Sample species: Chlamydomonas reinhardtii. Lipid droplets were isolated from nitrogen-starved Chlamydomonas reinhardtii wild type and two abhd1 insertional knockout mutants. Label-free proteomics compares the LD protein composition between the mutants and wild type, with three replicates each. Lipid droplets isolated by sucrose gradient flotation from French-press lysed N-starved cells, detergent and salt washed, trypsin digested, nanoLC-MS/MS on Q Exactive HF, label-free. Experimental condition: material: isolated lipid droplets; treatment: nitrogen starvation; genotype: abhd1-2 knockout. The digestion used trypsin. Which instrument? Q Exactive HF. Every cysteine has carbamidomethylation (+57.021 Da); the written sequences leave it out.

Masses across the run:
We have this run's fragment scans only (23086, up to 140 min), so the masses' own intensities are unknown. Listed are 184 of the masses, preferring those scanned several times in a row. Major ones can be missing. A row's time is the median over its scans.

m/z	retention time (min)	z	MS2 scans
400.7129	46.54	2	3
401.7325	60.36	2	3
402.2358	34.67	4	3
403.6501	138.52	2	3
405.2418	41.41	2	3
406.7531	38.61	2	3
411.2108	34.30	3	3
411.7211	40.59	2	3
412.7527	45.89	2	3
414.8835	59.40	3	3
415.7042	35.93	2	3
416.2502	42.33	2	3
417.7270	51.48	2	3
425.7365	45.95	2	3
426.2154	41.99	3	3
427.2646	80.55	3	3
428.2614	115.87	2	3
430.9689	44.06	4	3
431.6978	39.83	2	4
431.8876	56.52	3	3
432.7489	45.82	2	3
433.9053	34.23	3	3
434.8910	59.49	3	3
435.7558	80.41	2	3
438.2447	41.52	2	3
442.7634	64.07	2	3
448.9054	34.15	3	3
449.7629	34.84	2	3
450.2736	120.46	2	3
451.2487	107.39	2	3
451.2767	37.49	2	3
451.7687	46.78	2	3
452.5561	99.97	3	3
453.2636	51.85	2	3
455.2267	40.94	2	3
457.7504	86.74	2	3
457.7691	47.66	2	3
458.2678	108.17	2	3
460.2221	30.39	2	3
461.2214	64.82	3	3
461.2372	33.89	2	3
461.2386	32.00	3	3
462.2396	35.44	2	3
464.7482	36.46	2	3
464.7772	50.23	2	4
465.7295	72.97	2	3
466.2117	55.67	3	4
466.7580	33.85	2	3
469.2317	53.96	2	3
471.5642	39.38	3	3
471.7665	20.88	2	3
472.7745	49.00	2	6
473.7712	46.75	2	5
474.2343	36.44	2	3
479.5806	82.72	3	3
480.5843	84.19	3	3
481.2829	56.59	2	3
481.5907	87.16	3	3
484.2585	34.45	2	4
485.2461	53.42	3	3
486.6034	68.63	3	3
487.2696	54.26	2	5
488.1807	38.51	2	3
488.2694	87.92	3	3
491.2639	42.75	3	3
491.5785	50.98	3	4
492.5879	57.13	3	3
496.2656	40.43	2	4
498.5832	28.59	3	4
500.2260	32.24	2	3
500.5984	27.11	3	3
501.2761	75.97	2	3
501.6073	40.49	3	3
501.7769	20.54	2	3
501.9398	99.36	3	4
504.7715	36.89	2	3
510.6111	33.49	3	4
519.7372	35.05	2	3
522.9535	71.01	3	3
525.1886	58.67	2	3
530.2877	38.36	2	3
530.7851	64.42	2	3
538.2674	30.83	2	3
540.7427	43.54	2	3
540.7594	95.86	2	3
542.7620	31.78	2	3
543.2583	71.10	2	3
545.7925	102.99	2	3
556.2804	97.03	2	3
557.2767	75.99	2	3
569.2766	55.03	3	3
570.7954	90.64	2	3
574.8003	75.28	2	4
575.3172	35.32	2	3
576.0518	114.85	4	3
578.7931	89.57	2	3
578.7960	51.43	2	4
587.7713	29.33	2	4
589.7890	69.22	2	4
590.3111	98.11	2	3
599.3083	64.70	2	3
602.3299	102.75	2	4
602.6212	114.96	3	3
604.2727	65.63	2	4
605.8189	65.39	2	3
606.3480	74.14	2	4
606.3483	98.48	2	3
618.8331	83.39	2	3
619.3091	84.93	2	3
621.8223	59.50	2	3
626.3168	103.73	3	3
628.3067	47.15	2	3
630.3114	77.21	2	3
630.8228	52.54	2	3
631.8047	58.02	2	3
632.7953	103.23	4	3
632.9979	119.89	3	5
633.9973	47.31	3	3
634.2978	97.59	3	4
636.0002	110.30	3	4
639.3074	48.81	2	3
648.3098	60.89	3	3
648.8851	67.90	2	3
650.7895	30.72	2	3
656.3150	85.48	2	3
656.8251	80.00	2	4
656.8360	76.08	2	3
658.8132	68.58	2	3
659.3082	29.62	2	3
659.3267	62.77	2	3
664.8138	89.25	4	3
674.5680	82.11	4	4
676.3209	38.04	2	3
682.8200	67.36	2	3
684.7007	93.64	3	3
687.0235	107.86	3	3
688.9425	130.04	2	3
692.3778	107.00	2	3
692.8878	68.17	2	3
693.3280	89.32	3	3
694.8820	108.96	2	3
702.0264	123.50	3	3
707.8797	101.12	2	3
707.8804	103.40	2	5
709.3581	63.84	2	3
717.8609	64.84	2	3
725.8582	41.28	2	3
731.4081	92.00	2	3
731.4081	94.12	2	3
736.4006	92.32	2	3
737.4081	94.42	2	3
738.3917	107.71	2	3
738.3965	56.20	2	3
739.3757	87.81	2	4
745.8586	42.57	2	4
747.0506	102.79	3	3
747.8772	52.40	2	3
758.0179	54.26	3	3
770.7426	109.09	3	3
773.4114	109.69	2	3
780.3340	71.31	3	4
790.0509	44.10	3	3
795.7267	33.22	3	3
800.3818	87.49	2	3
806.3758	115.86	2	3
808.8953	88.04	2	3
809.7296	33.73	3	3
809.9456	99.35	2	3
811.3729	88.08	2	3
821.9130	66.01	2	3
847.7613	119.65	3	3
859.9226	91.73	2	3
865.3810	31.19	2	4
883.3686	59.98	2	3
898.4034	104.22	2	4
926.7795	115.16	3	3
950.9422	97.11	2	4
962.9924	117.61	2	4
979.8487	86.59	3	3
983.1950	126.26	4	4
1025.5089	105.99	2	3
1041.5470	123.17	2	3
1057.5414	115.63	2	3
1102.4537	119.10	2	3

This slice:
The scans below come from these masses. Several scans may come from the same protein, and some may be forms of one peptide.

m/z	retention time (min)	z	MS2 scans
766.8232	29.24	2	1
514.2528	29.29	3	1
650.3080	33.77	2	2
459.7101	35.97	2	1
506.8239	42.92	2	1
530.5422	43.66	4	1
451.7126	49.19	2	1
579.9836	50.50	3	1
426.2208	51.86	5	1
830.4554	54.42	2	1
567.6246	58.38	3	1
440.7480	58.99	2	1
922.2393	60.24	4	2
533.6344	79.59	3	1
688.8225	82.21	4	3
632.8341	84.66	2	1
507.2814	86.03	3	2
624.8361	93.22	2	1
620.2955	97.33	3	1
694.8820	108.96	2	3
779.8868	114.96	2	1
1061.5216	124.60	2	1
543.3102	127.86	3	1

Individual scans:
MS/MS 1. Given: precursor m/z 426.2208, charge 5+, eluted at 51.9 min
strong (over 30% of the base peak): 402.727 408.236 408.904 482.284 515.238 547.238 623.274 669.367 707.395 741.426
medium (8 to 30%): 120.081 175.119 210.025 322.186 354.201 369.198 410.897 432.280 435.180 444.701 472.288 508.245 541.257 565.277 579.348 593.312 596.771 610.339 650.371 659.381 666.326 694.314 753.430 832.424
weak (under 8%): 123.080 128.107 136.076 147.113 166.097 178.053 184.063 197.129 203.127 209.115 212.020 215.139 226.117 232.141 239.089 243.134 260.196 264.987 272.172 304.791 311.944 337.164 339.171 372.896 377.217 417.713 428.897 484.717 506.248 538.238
Labelled peaks: 175.119 is y1 +R, 232.141 is y2 +G, 369.198 is y3 +H, 482.284 is y4 +L, 610.339 is y5 +Q, 707.395 is y6 +P, 354.201 is y6++, 402.727 is y7++ +P, 243.134 is b2 +EI, 593.312 is y5-NH3, 547.238 is b9-H2O++, 596.771 is b10-H2O++, 215.139 is a2, 506.248 is internal-DHRP
Plausible peptides: {"EITM[+15.9949]DHRPDVLPPQLHGR": "highly likely"}

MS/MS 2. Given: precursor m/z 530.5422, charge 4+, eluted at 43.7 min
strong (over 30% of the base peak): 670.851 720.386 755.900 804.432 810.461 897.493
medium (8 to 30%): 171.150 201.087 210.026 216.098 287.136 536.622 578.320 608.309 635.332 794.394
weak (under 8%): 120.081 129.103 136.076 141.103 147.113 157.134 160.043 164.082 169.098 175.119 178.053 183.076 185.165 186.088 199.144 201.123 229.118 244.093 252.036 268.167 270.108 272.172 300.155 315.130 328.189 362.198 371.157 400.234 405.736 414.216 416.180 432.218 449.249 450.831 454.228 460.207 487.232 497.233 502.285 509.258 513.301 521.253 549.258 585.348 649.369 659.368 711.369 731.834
Labelled peaks: 175.119 is y1 +R, 272.172 is y2 +P, 400.234 is y3 +Q, 585.348 is y5 +GK, 810.461 is y7 +PQ, 405.736 is y7++, 897.493 is y8 +S, 449.249 is y8++, 513.301 is y9++ +K, 635.332 is y11++ +DE, 670.851 is y12++ +A, 720.386 is y13++ +V, 755.900 is y14++ +A, 804.432 is y15++ +P, 536.622 is y15+++, 199.144 is b2 +VV, 328.189 is b3 +E, 171.150 is a2, 141.103 is internal-PA-CO, 169.098 is internal-PA, 183.076 is internal-EA-H2O, 186.088 is internal-QG, 201.087 is internal-EA, 201.123 is internal-VE-CO, 229.118 is internal-VE, 268.167 is internal-PAV, 300.155 is internal-VEA, 454.228 is internal-PAVAD, 460.207 is internal-DEKS
Plausible peptides: {"VVEAIPAVADEKSPQGKQPR": "almost certain"}

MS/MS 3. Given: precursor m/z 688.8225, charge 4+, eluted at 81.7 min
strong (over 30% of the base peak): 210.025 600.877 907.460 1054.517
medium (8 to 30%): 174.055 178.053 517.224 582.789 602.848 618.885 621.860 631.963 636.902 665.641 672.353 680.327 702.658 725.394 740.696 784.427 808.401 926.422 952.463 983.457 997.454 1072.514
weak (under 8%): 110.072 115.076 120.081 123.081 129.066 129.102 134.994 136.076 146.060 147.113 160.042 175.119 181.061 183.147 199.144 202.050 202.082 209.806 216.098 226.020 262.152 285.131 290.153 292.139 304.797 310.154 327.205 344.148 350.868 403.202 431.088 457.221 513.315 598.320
Labelled peaks: nothing assigned
Plausible peptides: unassigned

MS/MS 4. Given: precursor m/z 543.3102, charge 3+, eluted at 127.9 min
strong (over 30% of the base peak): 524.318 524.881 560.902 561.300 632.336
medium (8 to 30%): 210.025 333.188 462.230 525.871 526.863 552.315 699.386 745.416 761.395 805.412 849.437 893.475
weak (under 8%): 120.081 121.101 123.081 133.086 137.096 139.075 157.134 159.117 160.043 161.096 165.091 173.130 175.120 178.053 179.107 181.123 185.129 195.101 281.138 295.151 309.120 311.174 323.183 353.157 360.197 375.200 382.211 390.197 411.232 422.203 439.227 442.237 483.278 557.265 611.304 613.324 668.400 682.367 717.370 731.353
Labelled peaks: 175.120 is y1 +R, 333.188 is y3 +GT, 462.230 is y4 +E, 561.300 is y5 +V, 632.336 is y6 +A, 745.416 is y7 +L, 185.129 is b2 +AI, 157.134 is a2, 382.211 is internal-PVNA, 439.227 is internal-PVNAG, 552.315 is internal-PVNAGI, 120.081 is imm(F)
Plausible peptides: {"AIPVNAGIFLAVEGTR": "highly likely"}

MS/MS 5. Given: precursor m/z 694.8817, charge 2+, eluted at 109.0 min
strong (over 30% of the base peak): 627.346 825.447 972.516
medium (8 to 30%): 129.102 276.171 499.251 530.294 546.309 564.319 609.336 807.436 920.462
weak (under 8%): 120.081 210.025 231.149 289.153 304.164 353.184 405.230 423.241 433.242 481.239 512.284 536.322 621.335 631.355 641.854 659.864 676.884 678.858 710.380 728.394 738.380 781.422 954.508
Labelled peaks: 433.242 is y4, 530.294 is y5 +P, 627.346 is y6 +P, 728.394 is y7 +T, 825.447 is y8 +P, 972.516 is y9 +F, 289.153 is b2 +[+42.0106]-VF, 564.319 is b4 +KF, 129.102 is y1-H2O, 512.284 is y5-H2O, 609.336 is y6-H2O, 710.380 is y7-H2O, 807.436 is y8-H2O, 954.508 is y9-H2O, 546.309 is b4-H2O, 536.322 is a4, 276.171 is internal-FK, 353.184 is internal-TPPG, 423.241 is internal-FKF, 481.239 is internal-PPGTQ, 120.081 is imm(F)
Plausible peptides: {"[+42.0106]-VFKFPTPPGTQK": "almost certain"}

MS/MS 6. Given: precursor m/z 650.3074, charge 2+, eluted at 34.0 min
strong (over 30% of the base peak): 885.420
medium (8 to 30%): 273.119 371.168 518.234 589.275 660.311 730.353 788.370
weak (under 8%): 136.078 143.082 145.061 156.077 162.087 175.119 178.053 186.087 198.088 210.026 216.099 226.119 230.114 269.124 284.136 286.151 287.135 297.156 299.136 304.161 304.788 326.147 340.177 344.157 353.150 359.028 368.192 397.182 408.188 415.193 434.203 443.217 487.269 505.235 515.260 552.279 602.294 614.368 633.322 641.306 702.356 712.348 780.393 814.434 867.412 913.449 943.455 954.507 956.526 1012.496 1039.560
Labelled peaks: 156.077 is y1 +H, 284.136 is y3 +GA, 371.168 is y4 +S, 518.234 is y5 +F, 589.275 is y6 +A, 660.311 is y7 +A, 788.370 is y9 +GA, 885.420 is y10 +P, 443.217 is y10++, 143.082 is b2 +AA, 230.114 is b3 +S, 287.135 is b4 +G, 415.193 is b5 +Q, 867.412 is y10-H2O, 269.124 is b4-H2O, 397.182 is b5-H2O, 641.306 is parent-H2O++, 145.061 is internal-SG, 186.087 is internal-GQ, 198.088 is internal-ASG-H2O, 216.099 is internal-ASG, 226.119 is internal-QP, 273.119 is internal-SGQ, 297.156 is internal-PGAA, 344.157 is internal-ASGQ, 368.192 is internal-PGAAA, 515.260 is internal-PGAAAF
Plausible peptides: {"AASGQPGAAAFSGAH": "almost certain"}

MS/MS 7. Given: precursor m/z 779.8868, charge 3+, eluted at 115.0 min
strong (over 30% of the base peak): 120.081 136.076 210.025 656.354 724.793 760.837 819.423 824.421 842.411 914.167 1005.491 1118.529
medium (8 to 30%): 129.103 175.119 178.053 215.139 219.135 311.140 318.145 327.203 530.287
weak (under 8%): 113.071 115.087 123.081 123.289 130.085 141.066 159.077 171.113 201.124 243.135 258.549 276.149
Labelled peaks: nothing assigned
Plausible peptides: none found

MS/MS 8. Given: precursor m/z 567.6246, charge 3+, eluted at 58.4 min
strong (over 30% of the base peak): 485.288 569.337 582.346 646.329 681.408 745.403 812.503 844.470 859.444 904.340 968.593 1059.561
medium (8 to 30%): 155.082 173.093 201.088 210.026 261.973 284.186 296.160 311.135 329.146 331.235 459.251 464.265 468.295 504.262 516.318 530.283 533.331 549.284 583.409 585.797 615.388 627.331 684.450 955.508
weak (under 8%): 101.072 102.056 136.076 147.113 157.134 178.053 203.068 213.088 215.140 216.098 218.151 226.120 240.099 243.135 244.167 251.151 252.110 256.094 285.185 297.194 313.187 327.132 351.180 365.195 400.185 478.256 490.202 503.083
Labelled peaks: 147.113 is y1 +K, 218.151 is y2 +A, 331.235 is y3 +L, 468.295 is y4 +H, 681.408 is y6 +VN, 844.470 is y7 +Y, 1059.561 is y9 +SQ, 530.283 is y9++, 201.088 is b2 +AE, 329.146 is b3 +Q, 400.185 is b4 +A, 955.508 is y8-NH3, 478.256 is y8-NH3++, 585.797 is y10-H2O++, 311.135 is b3-H2O, 173.093 is a2, 313.187 is internal-QAL, 351.180 is internal-VNH, 365.195 is internal-NHL, 464.265 is internal-VNHL, 101.072 is imm(Q), 102.056 is imm(E), 136.076 is imm(Y)
Plausible peptides: {"AEQALESQYVNHLAK": "almost certain"}

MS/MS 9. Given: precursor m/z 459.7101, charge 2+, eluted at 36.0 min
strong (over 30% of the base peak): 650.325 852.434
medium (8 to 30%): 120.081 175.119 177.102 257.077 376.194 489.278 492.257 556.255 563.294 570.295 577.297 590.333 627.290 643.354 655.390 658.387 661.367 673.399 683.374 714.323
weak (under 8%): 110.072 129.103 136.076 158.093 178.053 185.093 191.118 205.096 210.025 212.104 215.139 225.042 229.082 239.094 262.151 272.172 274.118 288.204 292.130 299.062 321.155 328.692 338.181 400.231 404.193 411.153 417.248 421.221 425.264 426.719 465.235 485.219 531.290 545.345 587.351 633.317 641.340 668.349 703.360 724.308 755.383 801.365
Labelled peaks: 175.119 is y1 +R, 338.181 is y2 +Y, 485.219 is y3 +M[+15.9949], 556.255 is y4 +A, 627.290 is y5 +A, 714.323 is y6 +S, 205.096 is b2 +GF, 292.130 is b3 +S, 158.093 is y1-NH3, 321.155 is y2-NH3, 421.221 is y3-CH4SO, 492.257 is y4-CH4SO, 563.294 is y5-CH4SO, 650.325 is y6-CH4SO, 274.118 is b3-H2O, 177.102 is a2, 120.081 is imm(F), 136.076 is imm(Y)
Plausible peptides: {"GFSAAM[+15.9949]YR": "almost certain"}

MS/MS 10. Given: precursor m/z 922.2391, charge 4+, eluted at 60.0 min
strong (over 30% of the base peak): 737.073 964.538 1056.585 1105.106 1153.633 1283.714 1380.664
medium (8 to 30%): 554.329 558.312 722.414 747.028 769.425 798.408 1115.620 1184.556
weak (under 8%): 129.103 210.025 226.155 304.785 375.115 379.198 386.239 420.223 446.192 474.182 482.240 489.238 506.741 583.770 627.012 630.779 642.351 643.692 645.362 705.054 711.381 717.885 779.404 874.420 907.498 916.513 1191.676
Labelled peaks: 386.239 is y4, 554.329 is y6 +PA, 722.414 is y8 +PA, 1115.620 is y12, 558.312 is y12++, 1283.714 is y14 +PA, 642.351 is y14++, 964.538 is y20++, 1056.585 is y22++ +PS, 1105.106 is y23++ +P, 737.073 is y23+++, 1153.633 is y24++ +P, 769.425 is y24+++, 375.115 is b4, 474.182 is b5 +V, 506.741 is b10++, 1184.556 is b12 +AT, 1380.664 is b14 +PV, 129.103 is y1-H2O, 907.498 is y19-NH3++, 583.770 is b12-H2O++, 226.155 is internal-KP, 379.198 is internal-PPPS, 420.223 is internal-PPPQ
Plausible peptides: {"DSGDVKPGQQATPVPPPSPPPQPKPAPPAQPAPAPAAK": "highly likely"}

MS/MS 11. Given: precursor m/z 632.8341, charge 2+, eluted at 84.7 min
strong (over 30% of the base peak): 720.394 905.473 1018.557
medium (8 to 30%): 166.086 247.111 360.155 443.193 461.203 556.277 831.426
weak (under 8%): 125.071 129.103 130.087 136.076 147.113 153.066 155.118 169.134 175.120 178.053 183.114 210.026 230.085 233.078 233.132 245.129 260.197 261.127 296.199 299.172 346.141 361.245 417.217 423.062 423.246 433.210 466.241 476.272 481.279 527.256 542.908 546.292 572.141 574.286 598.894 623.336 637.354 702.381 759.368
Labelled peaks: 147.113 is y1 +K, 260.197 is y2 +I, 361.245 is y3 +T, 476.272 is y4 +D, 623.336 is y5 +F, 720.394 is y6 +P, 905.473 is y8 +GQ, 1018.557 is y9 +I, 247.111 is b2 +VM[+15.9949], 417.217 is b4 +IG, 129.103 is y1-H2O, 130.087 is y1-NH3, 702.381 is y6-H2O, 831.426 is y7-NH3, 183.114 is b2-CH4SO, 296.199 is b3-CH4SO, 481.279 is b5-CH4SO, 233.132 is internal-M[+15.9949]I-CO, 245.129 is internal-PF, 261.127 is internal-M[+15.9949]I, 299.172 is internal-IGQ, 360.155 is internal-PFD, 461.203 is internal-PFDT, 574.286 is internal-PFDTI
Plausible peptides: {"VM[+15.9949]IGQPFDTIK": "almost certain"}

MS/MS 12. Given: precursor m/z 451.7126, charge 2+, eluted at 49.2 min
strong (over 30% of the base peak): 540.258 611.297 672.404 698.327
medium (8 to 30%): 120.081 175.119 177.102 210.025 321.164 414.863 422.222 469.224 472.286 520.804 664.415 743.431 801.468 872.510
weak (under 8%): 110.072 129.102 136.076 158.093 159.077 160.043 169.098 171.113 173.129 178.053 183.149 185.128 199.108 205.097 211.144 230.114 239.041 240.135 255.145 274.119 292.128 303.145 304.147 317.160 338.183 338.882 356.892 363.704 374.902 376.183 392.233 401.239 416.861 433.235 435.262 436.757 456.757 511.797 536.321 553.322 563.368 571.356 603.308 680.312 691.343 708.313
Against scan 9, this peptide measures about 16.00 Da lighter. The peaks in common include that scan's b2, b3, y1 and y2. Moved by the same mass: scan 9's y3 to 469.224, y4 to 540.258, y5 to 611.297, y6 to 698.327.
Labelled peaks: 175.119 is y1 +R, 338.183 is y2 +Y, 469.224 is y3 +M, 540.258 is y4 +A, 611.297 is y5 +A, 698.327 is y6 +S, 205.097 is b2 +GF, 292.128 is b3 +S, 158.093 is y1-NH3, 680.312 is y6-H2O, 274.119 is b3-H2O, 177.102 is a2, 159.077 is internal-SA, 230.114 is internal-SAA, 120.081 is imm(F), 136.076 is imm(Y)
Plausible peptides: {"GFSAAMYR": "almost certain"}

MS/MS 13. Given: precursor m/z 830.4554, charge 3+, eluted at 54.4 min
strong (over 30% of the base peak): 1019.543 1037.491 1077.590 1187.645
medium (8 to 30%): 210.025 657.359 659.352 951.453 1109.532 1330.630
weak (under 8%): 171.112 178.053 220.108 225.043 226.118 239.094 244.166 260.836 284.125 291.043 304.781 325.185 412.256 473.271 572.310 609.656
Labelled peaks: 244.166 is y2 +PK, 412.256 is y4 +PA, 473.271 is b5, 657.359 is b7 +PS, 1019.543 is b11, 1187.645 is b13 +PA, 226.118 is internal-PQ, 325.185 is internal-QPV
Plausible peptides: {"KASSVPSPPPAPAPQPVQQAAAPAPK": "highly likely"}

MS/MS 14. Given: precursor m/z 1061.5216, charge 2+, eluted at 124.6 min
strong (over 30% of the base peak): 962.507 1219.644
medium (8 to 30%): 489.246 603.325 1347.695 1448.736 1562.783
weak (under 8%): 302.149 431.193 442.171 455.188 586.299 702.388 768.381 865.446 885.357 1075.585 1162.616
Labelled peaks: nothing assigned
Plausible peptides: not identified

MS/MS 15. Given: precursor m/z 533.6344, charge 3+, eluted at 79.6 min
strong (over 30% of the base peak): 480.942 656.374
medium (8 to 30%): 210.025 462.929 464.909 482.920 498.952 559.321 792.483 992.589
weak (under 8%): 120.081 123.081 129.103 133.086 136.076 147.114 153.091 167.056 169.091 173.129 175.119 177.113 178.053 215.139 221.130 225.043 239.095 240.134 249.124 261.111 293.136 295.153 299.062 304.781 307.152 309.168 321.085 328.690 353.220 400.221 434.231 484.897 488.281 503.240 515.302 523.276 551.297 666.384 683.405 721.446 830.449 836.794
Labelled peaks: 175.119 is y1 +R, 488.281 is y4 +ALE, 559.321 is y5 +A, 656.374 is y6 +P, 328.690 is y6++, 683.405 is b6, 830.449 is b7 +M[+15.9949], 400.221 is y3-NH3, 666.384 is b6-NH3, 240.134 is internal-PAA, 353.220 is internal-LPAA
Plausible peptides: {"VKVLENM[+15.9949]LPAALER": "highly likely"}

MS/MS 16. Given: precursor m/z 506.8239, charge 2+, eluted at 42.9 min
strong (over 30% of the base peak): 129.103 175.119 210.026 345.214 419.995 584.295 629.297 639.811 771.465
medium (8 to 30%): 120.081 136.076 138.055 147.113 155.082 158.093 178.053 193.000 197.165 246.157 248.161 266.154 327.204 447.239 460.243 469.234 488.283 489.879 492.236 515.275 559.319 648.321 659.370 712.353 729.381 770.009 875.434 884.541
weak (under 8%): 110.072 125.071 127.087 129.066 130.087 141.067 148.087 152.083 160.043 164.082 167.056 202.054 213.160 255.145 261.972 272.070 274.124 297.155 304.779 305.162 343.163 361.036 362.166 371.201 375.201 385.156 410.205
Labelled peaks: 147.113 is y1 +K, 248.161 is y2 +T, 345.214 is y3 +P, 460.243 is y4 +D, 771.465 is y7 +LVV, 884.541 is y8 +L, 129.103 is y1-H2O, 130.087 is y1-NH3, 327.204 is y3-H2O
Plausible peptides: {"KLLVVDPTK": "almost certain"}

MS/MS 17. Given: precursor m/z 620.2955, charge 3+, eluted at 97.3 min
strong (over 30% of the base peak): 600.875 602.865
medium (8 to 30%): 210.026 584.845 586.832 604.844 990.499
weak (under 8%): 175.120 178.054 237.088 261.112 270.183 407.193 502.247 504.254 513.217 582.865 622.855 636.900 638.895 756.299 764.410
Labelled peaks: 175.120 is y1 +R, 504.254 is y5, 764.410 is y7 +FL, 990.499 is y9 +PE, 513.217 is b4, 756.299 is b6 +EN
Plausible peptides: {"HM[+15.9949]DIENIPEFLGGQSR": "highly likely"}

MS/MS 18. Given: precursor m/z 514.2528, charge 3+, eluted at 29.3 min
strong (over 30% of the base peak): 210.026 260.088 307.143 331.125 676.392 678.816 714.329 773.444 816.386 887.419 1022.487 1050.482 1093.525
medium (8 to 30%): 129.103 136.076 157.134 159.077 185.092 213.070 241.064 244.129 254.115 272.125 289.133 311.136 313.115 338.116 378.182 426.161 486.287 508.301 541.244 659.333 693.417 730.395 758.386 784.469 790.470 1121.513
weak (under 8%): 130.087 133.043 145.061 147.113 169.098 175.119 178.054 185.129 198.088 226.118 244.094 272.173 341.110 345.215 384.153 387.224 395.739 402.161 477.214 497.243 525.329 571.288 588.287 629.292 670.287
Labelled peaks: 147.113 is y1 +K, 307.143 is y2 +C, 378.182 is y3 +A, 541.244 is y4 +Y, 670.287 is y5 +E, 678.816 is y12++, 714.329 is y13++ +A, 185.129 is b2 +LA, 129.103 is y1-H2O, 130.087 is y1-NH3, 289.133 is y2-H2O, 157.134 is a2, 133.043 is imm(C(cam)), 136.076 is imm(Y)
Plausible peptides: {"LATDRGTGVEYACK": "almost certain"}

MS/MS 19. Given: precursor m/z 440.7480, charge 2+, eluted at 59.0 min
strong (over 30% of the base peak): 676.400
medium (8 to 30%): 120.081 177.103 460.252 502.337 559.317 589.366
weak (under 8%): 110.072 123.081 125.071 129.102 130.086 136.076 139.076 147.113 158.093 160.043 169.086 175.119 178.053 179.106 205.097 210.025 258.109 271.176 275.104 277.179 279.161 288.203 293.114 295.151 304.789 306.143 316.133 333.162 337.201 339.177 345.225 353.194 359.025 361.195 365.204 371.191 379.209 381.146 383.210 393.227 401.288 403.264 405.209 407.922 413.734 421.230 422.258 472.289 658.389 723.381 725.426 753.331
Labelled peaks: 175.119 is y1 +R, 288.203 is y2 +L, 401.288 is y3 +I, 502.337 is y4 +T, 589.366 is y5 +S, 676.400 is y6 +S, 205.097 is b2 +GF, 158.093 is y1-NH3, 271.176 is y2-NH3, 658.389 is y6-H2O, 177.103 is a2, 120.081 is imm(F)
Plausible peptides: {"GFSSTILR": "almost certain"}

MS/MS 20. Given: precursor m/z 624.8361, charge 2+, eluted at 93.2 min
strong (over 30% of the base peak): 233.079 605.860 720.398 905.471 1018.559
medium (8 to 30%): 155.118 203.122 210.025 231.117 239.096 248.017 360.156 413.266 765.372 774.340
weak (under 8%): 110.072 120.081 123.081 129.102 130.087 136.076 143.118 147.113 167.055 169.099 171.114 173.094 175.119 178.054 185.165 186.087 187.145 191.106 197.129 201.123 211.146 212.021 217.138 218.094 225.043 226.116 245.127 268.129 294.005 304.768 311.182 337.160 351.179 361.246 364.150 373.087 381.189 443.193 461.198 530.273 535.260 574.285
Against scan 11, this peptide measures about 16.00 Da lighter. Shared peaks include that scan's y1, y3, y6, y8 and y9. Moved by the same mass: scan 11's b2 to 231.117.
Labelled peaks: 147.113 is y1 +K, 361.246 is y3 +TI, 720.398 is y6 +PFD, 905.471 is y8 +GQ, 1018.559 is y9 +I, 231.117 is b2 +VM, 129.102 is y1-H2O, 130.087 is y1-NH3, 203.122 is a2, 143.118 is internal-IG-CO, 171.114 is internal-IG, 186.087 is internal-GQ, 245.127 is internal-PF, 360.156 is internal-PFD, 364.150 is internal-FDT, 574.285 is internal-PFDTI, 120.081 is imm(F)
Plausible peptides: {"VMIGQPFDTIK": "almost certain"}

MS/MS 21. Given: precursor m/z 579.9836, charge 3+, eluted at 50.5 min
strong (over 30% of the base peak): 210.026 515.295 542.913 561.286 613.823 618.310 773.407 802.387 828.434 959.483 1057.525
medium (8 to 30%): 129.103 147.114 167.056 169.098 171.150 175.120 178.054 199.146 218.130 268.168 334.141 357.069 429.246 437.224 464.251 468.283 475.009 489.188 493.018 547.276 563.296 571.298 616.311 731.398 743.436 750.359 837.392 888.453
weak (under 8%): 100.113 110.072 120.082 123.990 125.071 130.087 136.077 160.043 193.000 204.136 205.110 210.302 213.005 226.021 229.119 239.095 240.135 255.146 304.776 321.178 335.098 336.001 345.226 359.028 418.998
Relative to scan 2, this peptide measures about 381.21 Da lighter. The peaks in common include that scan's b2. Shifted by that mass, divided by the ion's charge: scan 2's y5 to 204.136 (y2 here), y7 to 429.246 (y4 here), y15++ to 613.823 (y12++ here).
Labelled peaks: 147.114 is y1 +K, 204.136 is y2 +G, 429.246 is y4 +PQ, 773.407 is y7 +EKS, 888.453 is y8 +D, 959.483 is y9 +A, 613.823 is y12++ +PAV, 199.146 is b2 +VV, 129.103 is y1-H2O, 130.087 is y1-NH3, 171.150 is a2, 268.168 is internal-PAV
Plausible peptides: {"VVEAIPAVADEKSPQGK": "almost certain"}

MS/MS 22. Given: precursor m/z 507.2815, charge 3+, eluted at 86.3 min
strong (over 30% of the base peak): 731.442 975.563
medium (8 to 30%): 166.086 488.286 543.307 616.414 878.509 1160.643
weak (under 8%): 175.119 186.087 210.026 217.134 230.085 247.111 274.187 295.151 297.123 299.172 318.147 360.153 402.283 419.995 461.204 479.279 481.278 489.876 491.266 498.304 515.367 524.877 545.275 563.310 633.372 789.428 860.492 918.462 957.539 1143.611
Compared with scan 11, the neutral mass is about 255.17 Da heavier. Recurring here: scan 11's b2. Shifted by that mass: that scan's y1 to 402.283 (y3 here), y2 to 515.367 (y4 here), y3 to 616.414 (y5 here), y4 to 731.442 (y6 here), y5 to 878.509 (y7 here).
Labelled peaks: 175.119 is y1 +R, 274.187 is y2 +V, 402.283 is y3 +K, 515.367 is y4 +I, 616.414 is y5 +T, 731.442 is y6 +D, 878.509 is y7 +F, 975.563 is y8 +P, 488.286 is y8++, 1160.643 is y10 +GQ, 247.111 is b2 +VM[+15.9949], 545.275 is b5 +IGQ, 860.492 is y7-H2O, 479.279 is y8-H2O++, 543.307 is y9-H2O++, 1143.611 is y10-NH3, 481.278 is b5-CH4SO, 186.087 is internal-GQ, 299.172 is internal-IGQ, 318.147 is internal-M[+15.9949]IG, 360.153 is internal-PFD, 461.204 is internal-PFDT
Plausible peptides: {"VM[+15.9949]IGQPFDTIKVR": "almost certain"}

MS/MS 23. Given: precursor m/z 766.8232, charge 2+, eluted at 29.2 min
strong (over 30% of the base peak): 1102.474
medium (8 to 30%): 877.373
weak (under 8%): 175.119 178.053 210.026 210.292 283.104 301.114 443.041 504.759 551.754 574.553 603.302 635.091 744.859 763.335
Labelled peaks: nothing assigned
Plausible peptides: not identified

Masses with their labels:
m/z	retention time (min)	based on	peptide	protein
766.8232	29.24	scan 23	unlabelled	-
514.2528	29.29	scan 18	LATDRGTGVEYACK	Gliding motility related CaM kinase (Q6V8K6)
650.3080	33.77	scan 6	AASGQPGAAAFSGAH	HVA22-like protein (A8IDS5)
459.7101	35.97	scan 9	GFSAAM[+15.9949]YR	Uncharacterized protein (A8IT08)
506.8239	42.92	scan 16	KLLVVDPTK	Gliding motility related CaM kinase (Q6V8K6)
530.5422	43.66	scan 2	VVEAIPAVADEKSPQGKQPR	Gliding motility related CaM kinase (Q6V8K6)
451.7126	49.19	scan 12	GFSAAMYR	Uncharacterized protein (A8IT08)
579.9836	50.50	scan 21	VVEAIPAVADEKSPQGK	Gliding motility related CaM kinase (Q6V8K6)
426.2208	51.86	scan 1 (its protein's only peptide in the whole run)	EITM[+15.9949]DHRPDVLPPQLHGR	Uncharacterized protein (A8J3C5) (rests on one peptide)
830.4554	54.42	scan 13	KASSVPSPPPAPAPQPVQQAAAPAPK	Gliding motility related CaM kinase (Q6V8K6)
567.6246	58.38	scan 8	AEQALESQYVNHLAK	HVA22-like protein (A8IDS5)
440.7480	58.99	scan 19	GFSSTILR	a variant or close relative of Uncharacterized protein (A8IT08)
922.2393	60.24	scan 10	DSGDVKPGQQATPVPPPSPPPQPKPAPPAQPAPAPAAK	Gliding motility related CaM kinase (Q6V8K6)
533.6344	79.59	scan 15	VKVLENM[+15.9949]LPAALER	CRAL-TRIO domain-containing protein (A0A2K3D4I8)
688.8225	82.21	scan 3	unlabelled	-
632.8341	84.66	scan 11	VM[+15.9949]IGQPFDTIK	Uncharacterized protein (A8IT08)
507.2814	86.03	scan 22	VM[+15.9949]IGQPFDTIKVR	Uncharacterized protein (A8IT08)
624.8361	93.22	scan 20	VMIGQPFDTIK	Uncharacterized protein (A8IT08)
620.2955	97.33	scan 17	HM[+15.9949]DIENIPEFLGGQSR	CRAL-TRIO domain-containing protein (A0A2K3D4I8)
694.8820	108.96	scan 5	[+42.0106]-VFKFPTPPGTQK	Lhcb4
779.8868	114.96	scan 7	unlabelled	-
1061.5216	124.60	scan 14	unlabelled	-
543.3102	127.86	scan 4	AIPVNAGIFLAVEGTR	Uncharacterized protein (A8IT08)

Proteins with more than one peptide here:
- Scans 2, 10, 13, 16, 18 and 21: 6 peptides of Gliding motility related CaM kinase (CHLRE_16g665364v5, Q6V8K6). These scans cover residues 16-99, 202-215 and 429-437 of its 465 residues.
- Scans 4, 9, 11, 12, 19, 20 and 22: 5 peptides of Uncharacterized protein (CHLRE_04g223300v5, A8IT08) or of its close relatives.
- Scans 6 and 8: 2 peptides of HVA22-like protein (CHLRE_03g177500v5, A8IDS5). These scans cover residues 111-125 and 164-178 of its 178 residues.
- Scans 15 and 17: 2 peptides of CRAL-TRIO domain-containing protein (CHLRE_12g527050v5, A0A2K3D4I8). These scans cover residues 260-275 and 393-406 of its 486 residues.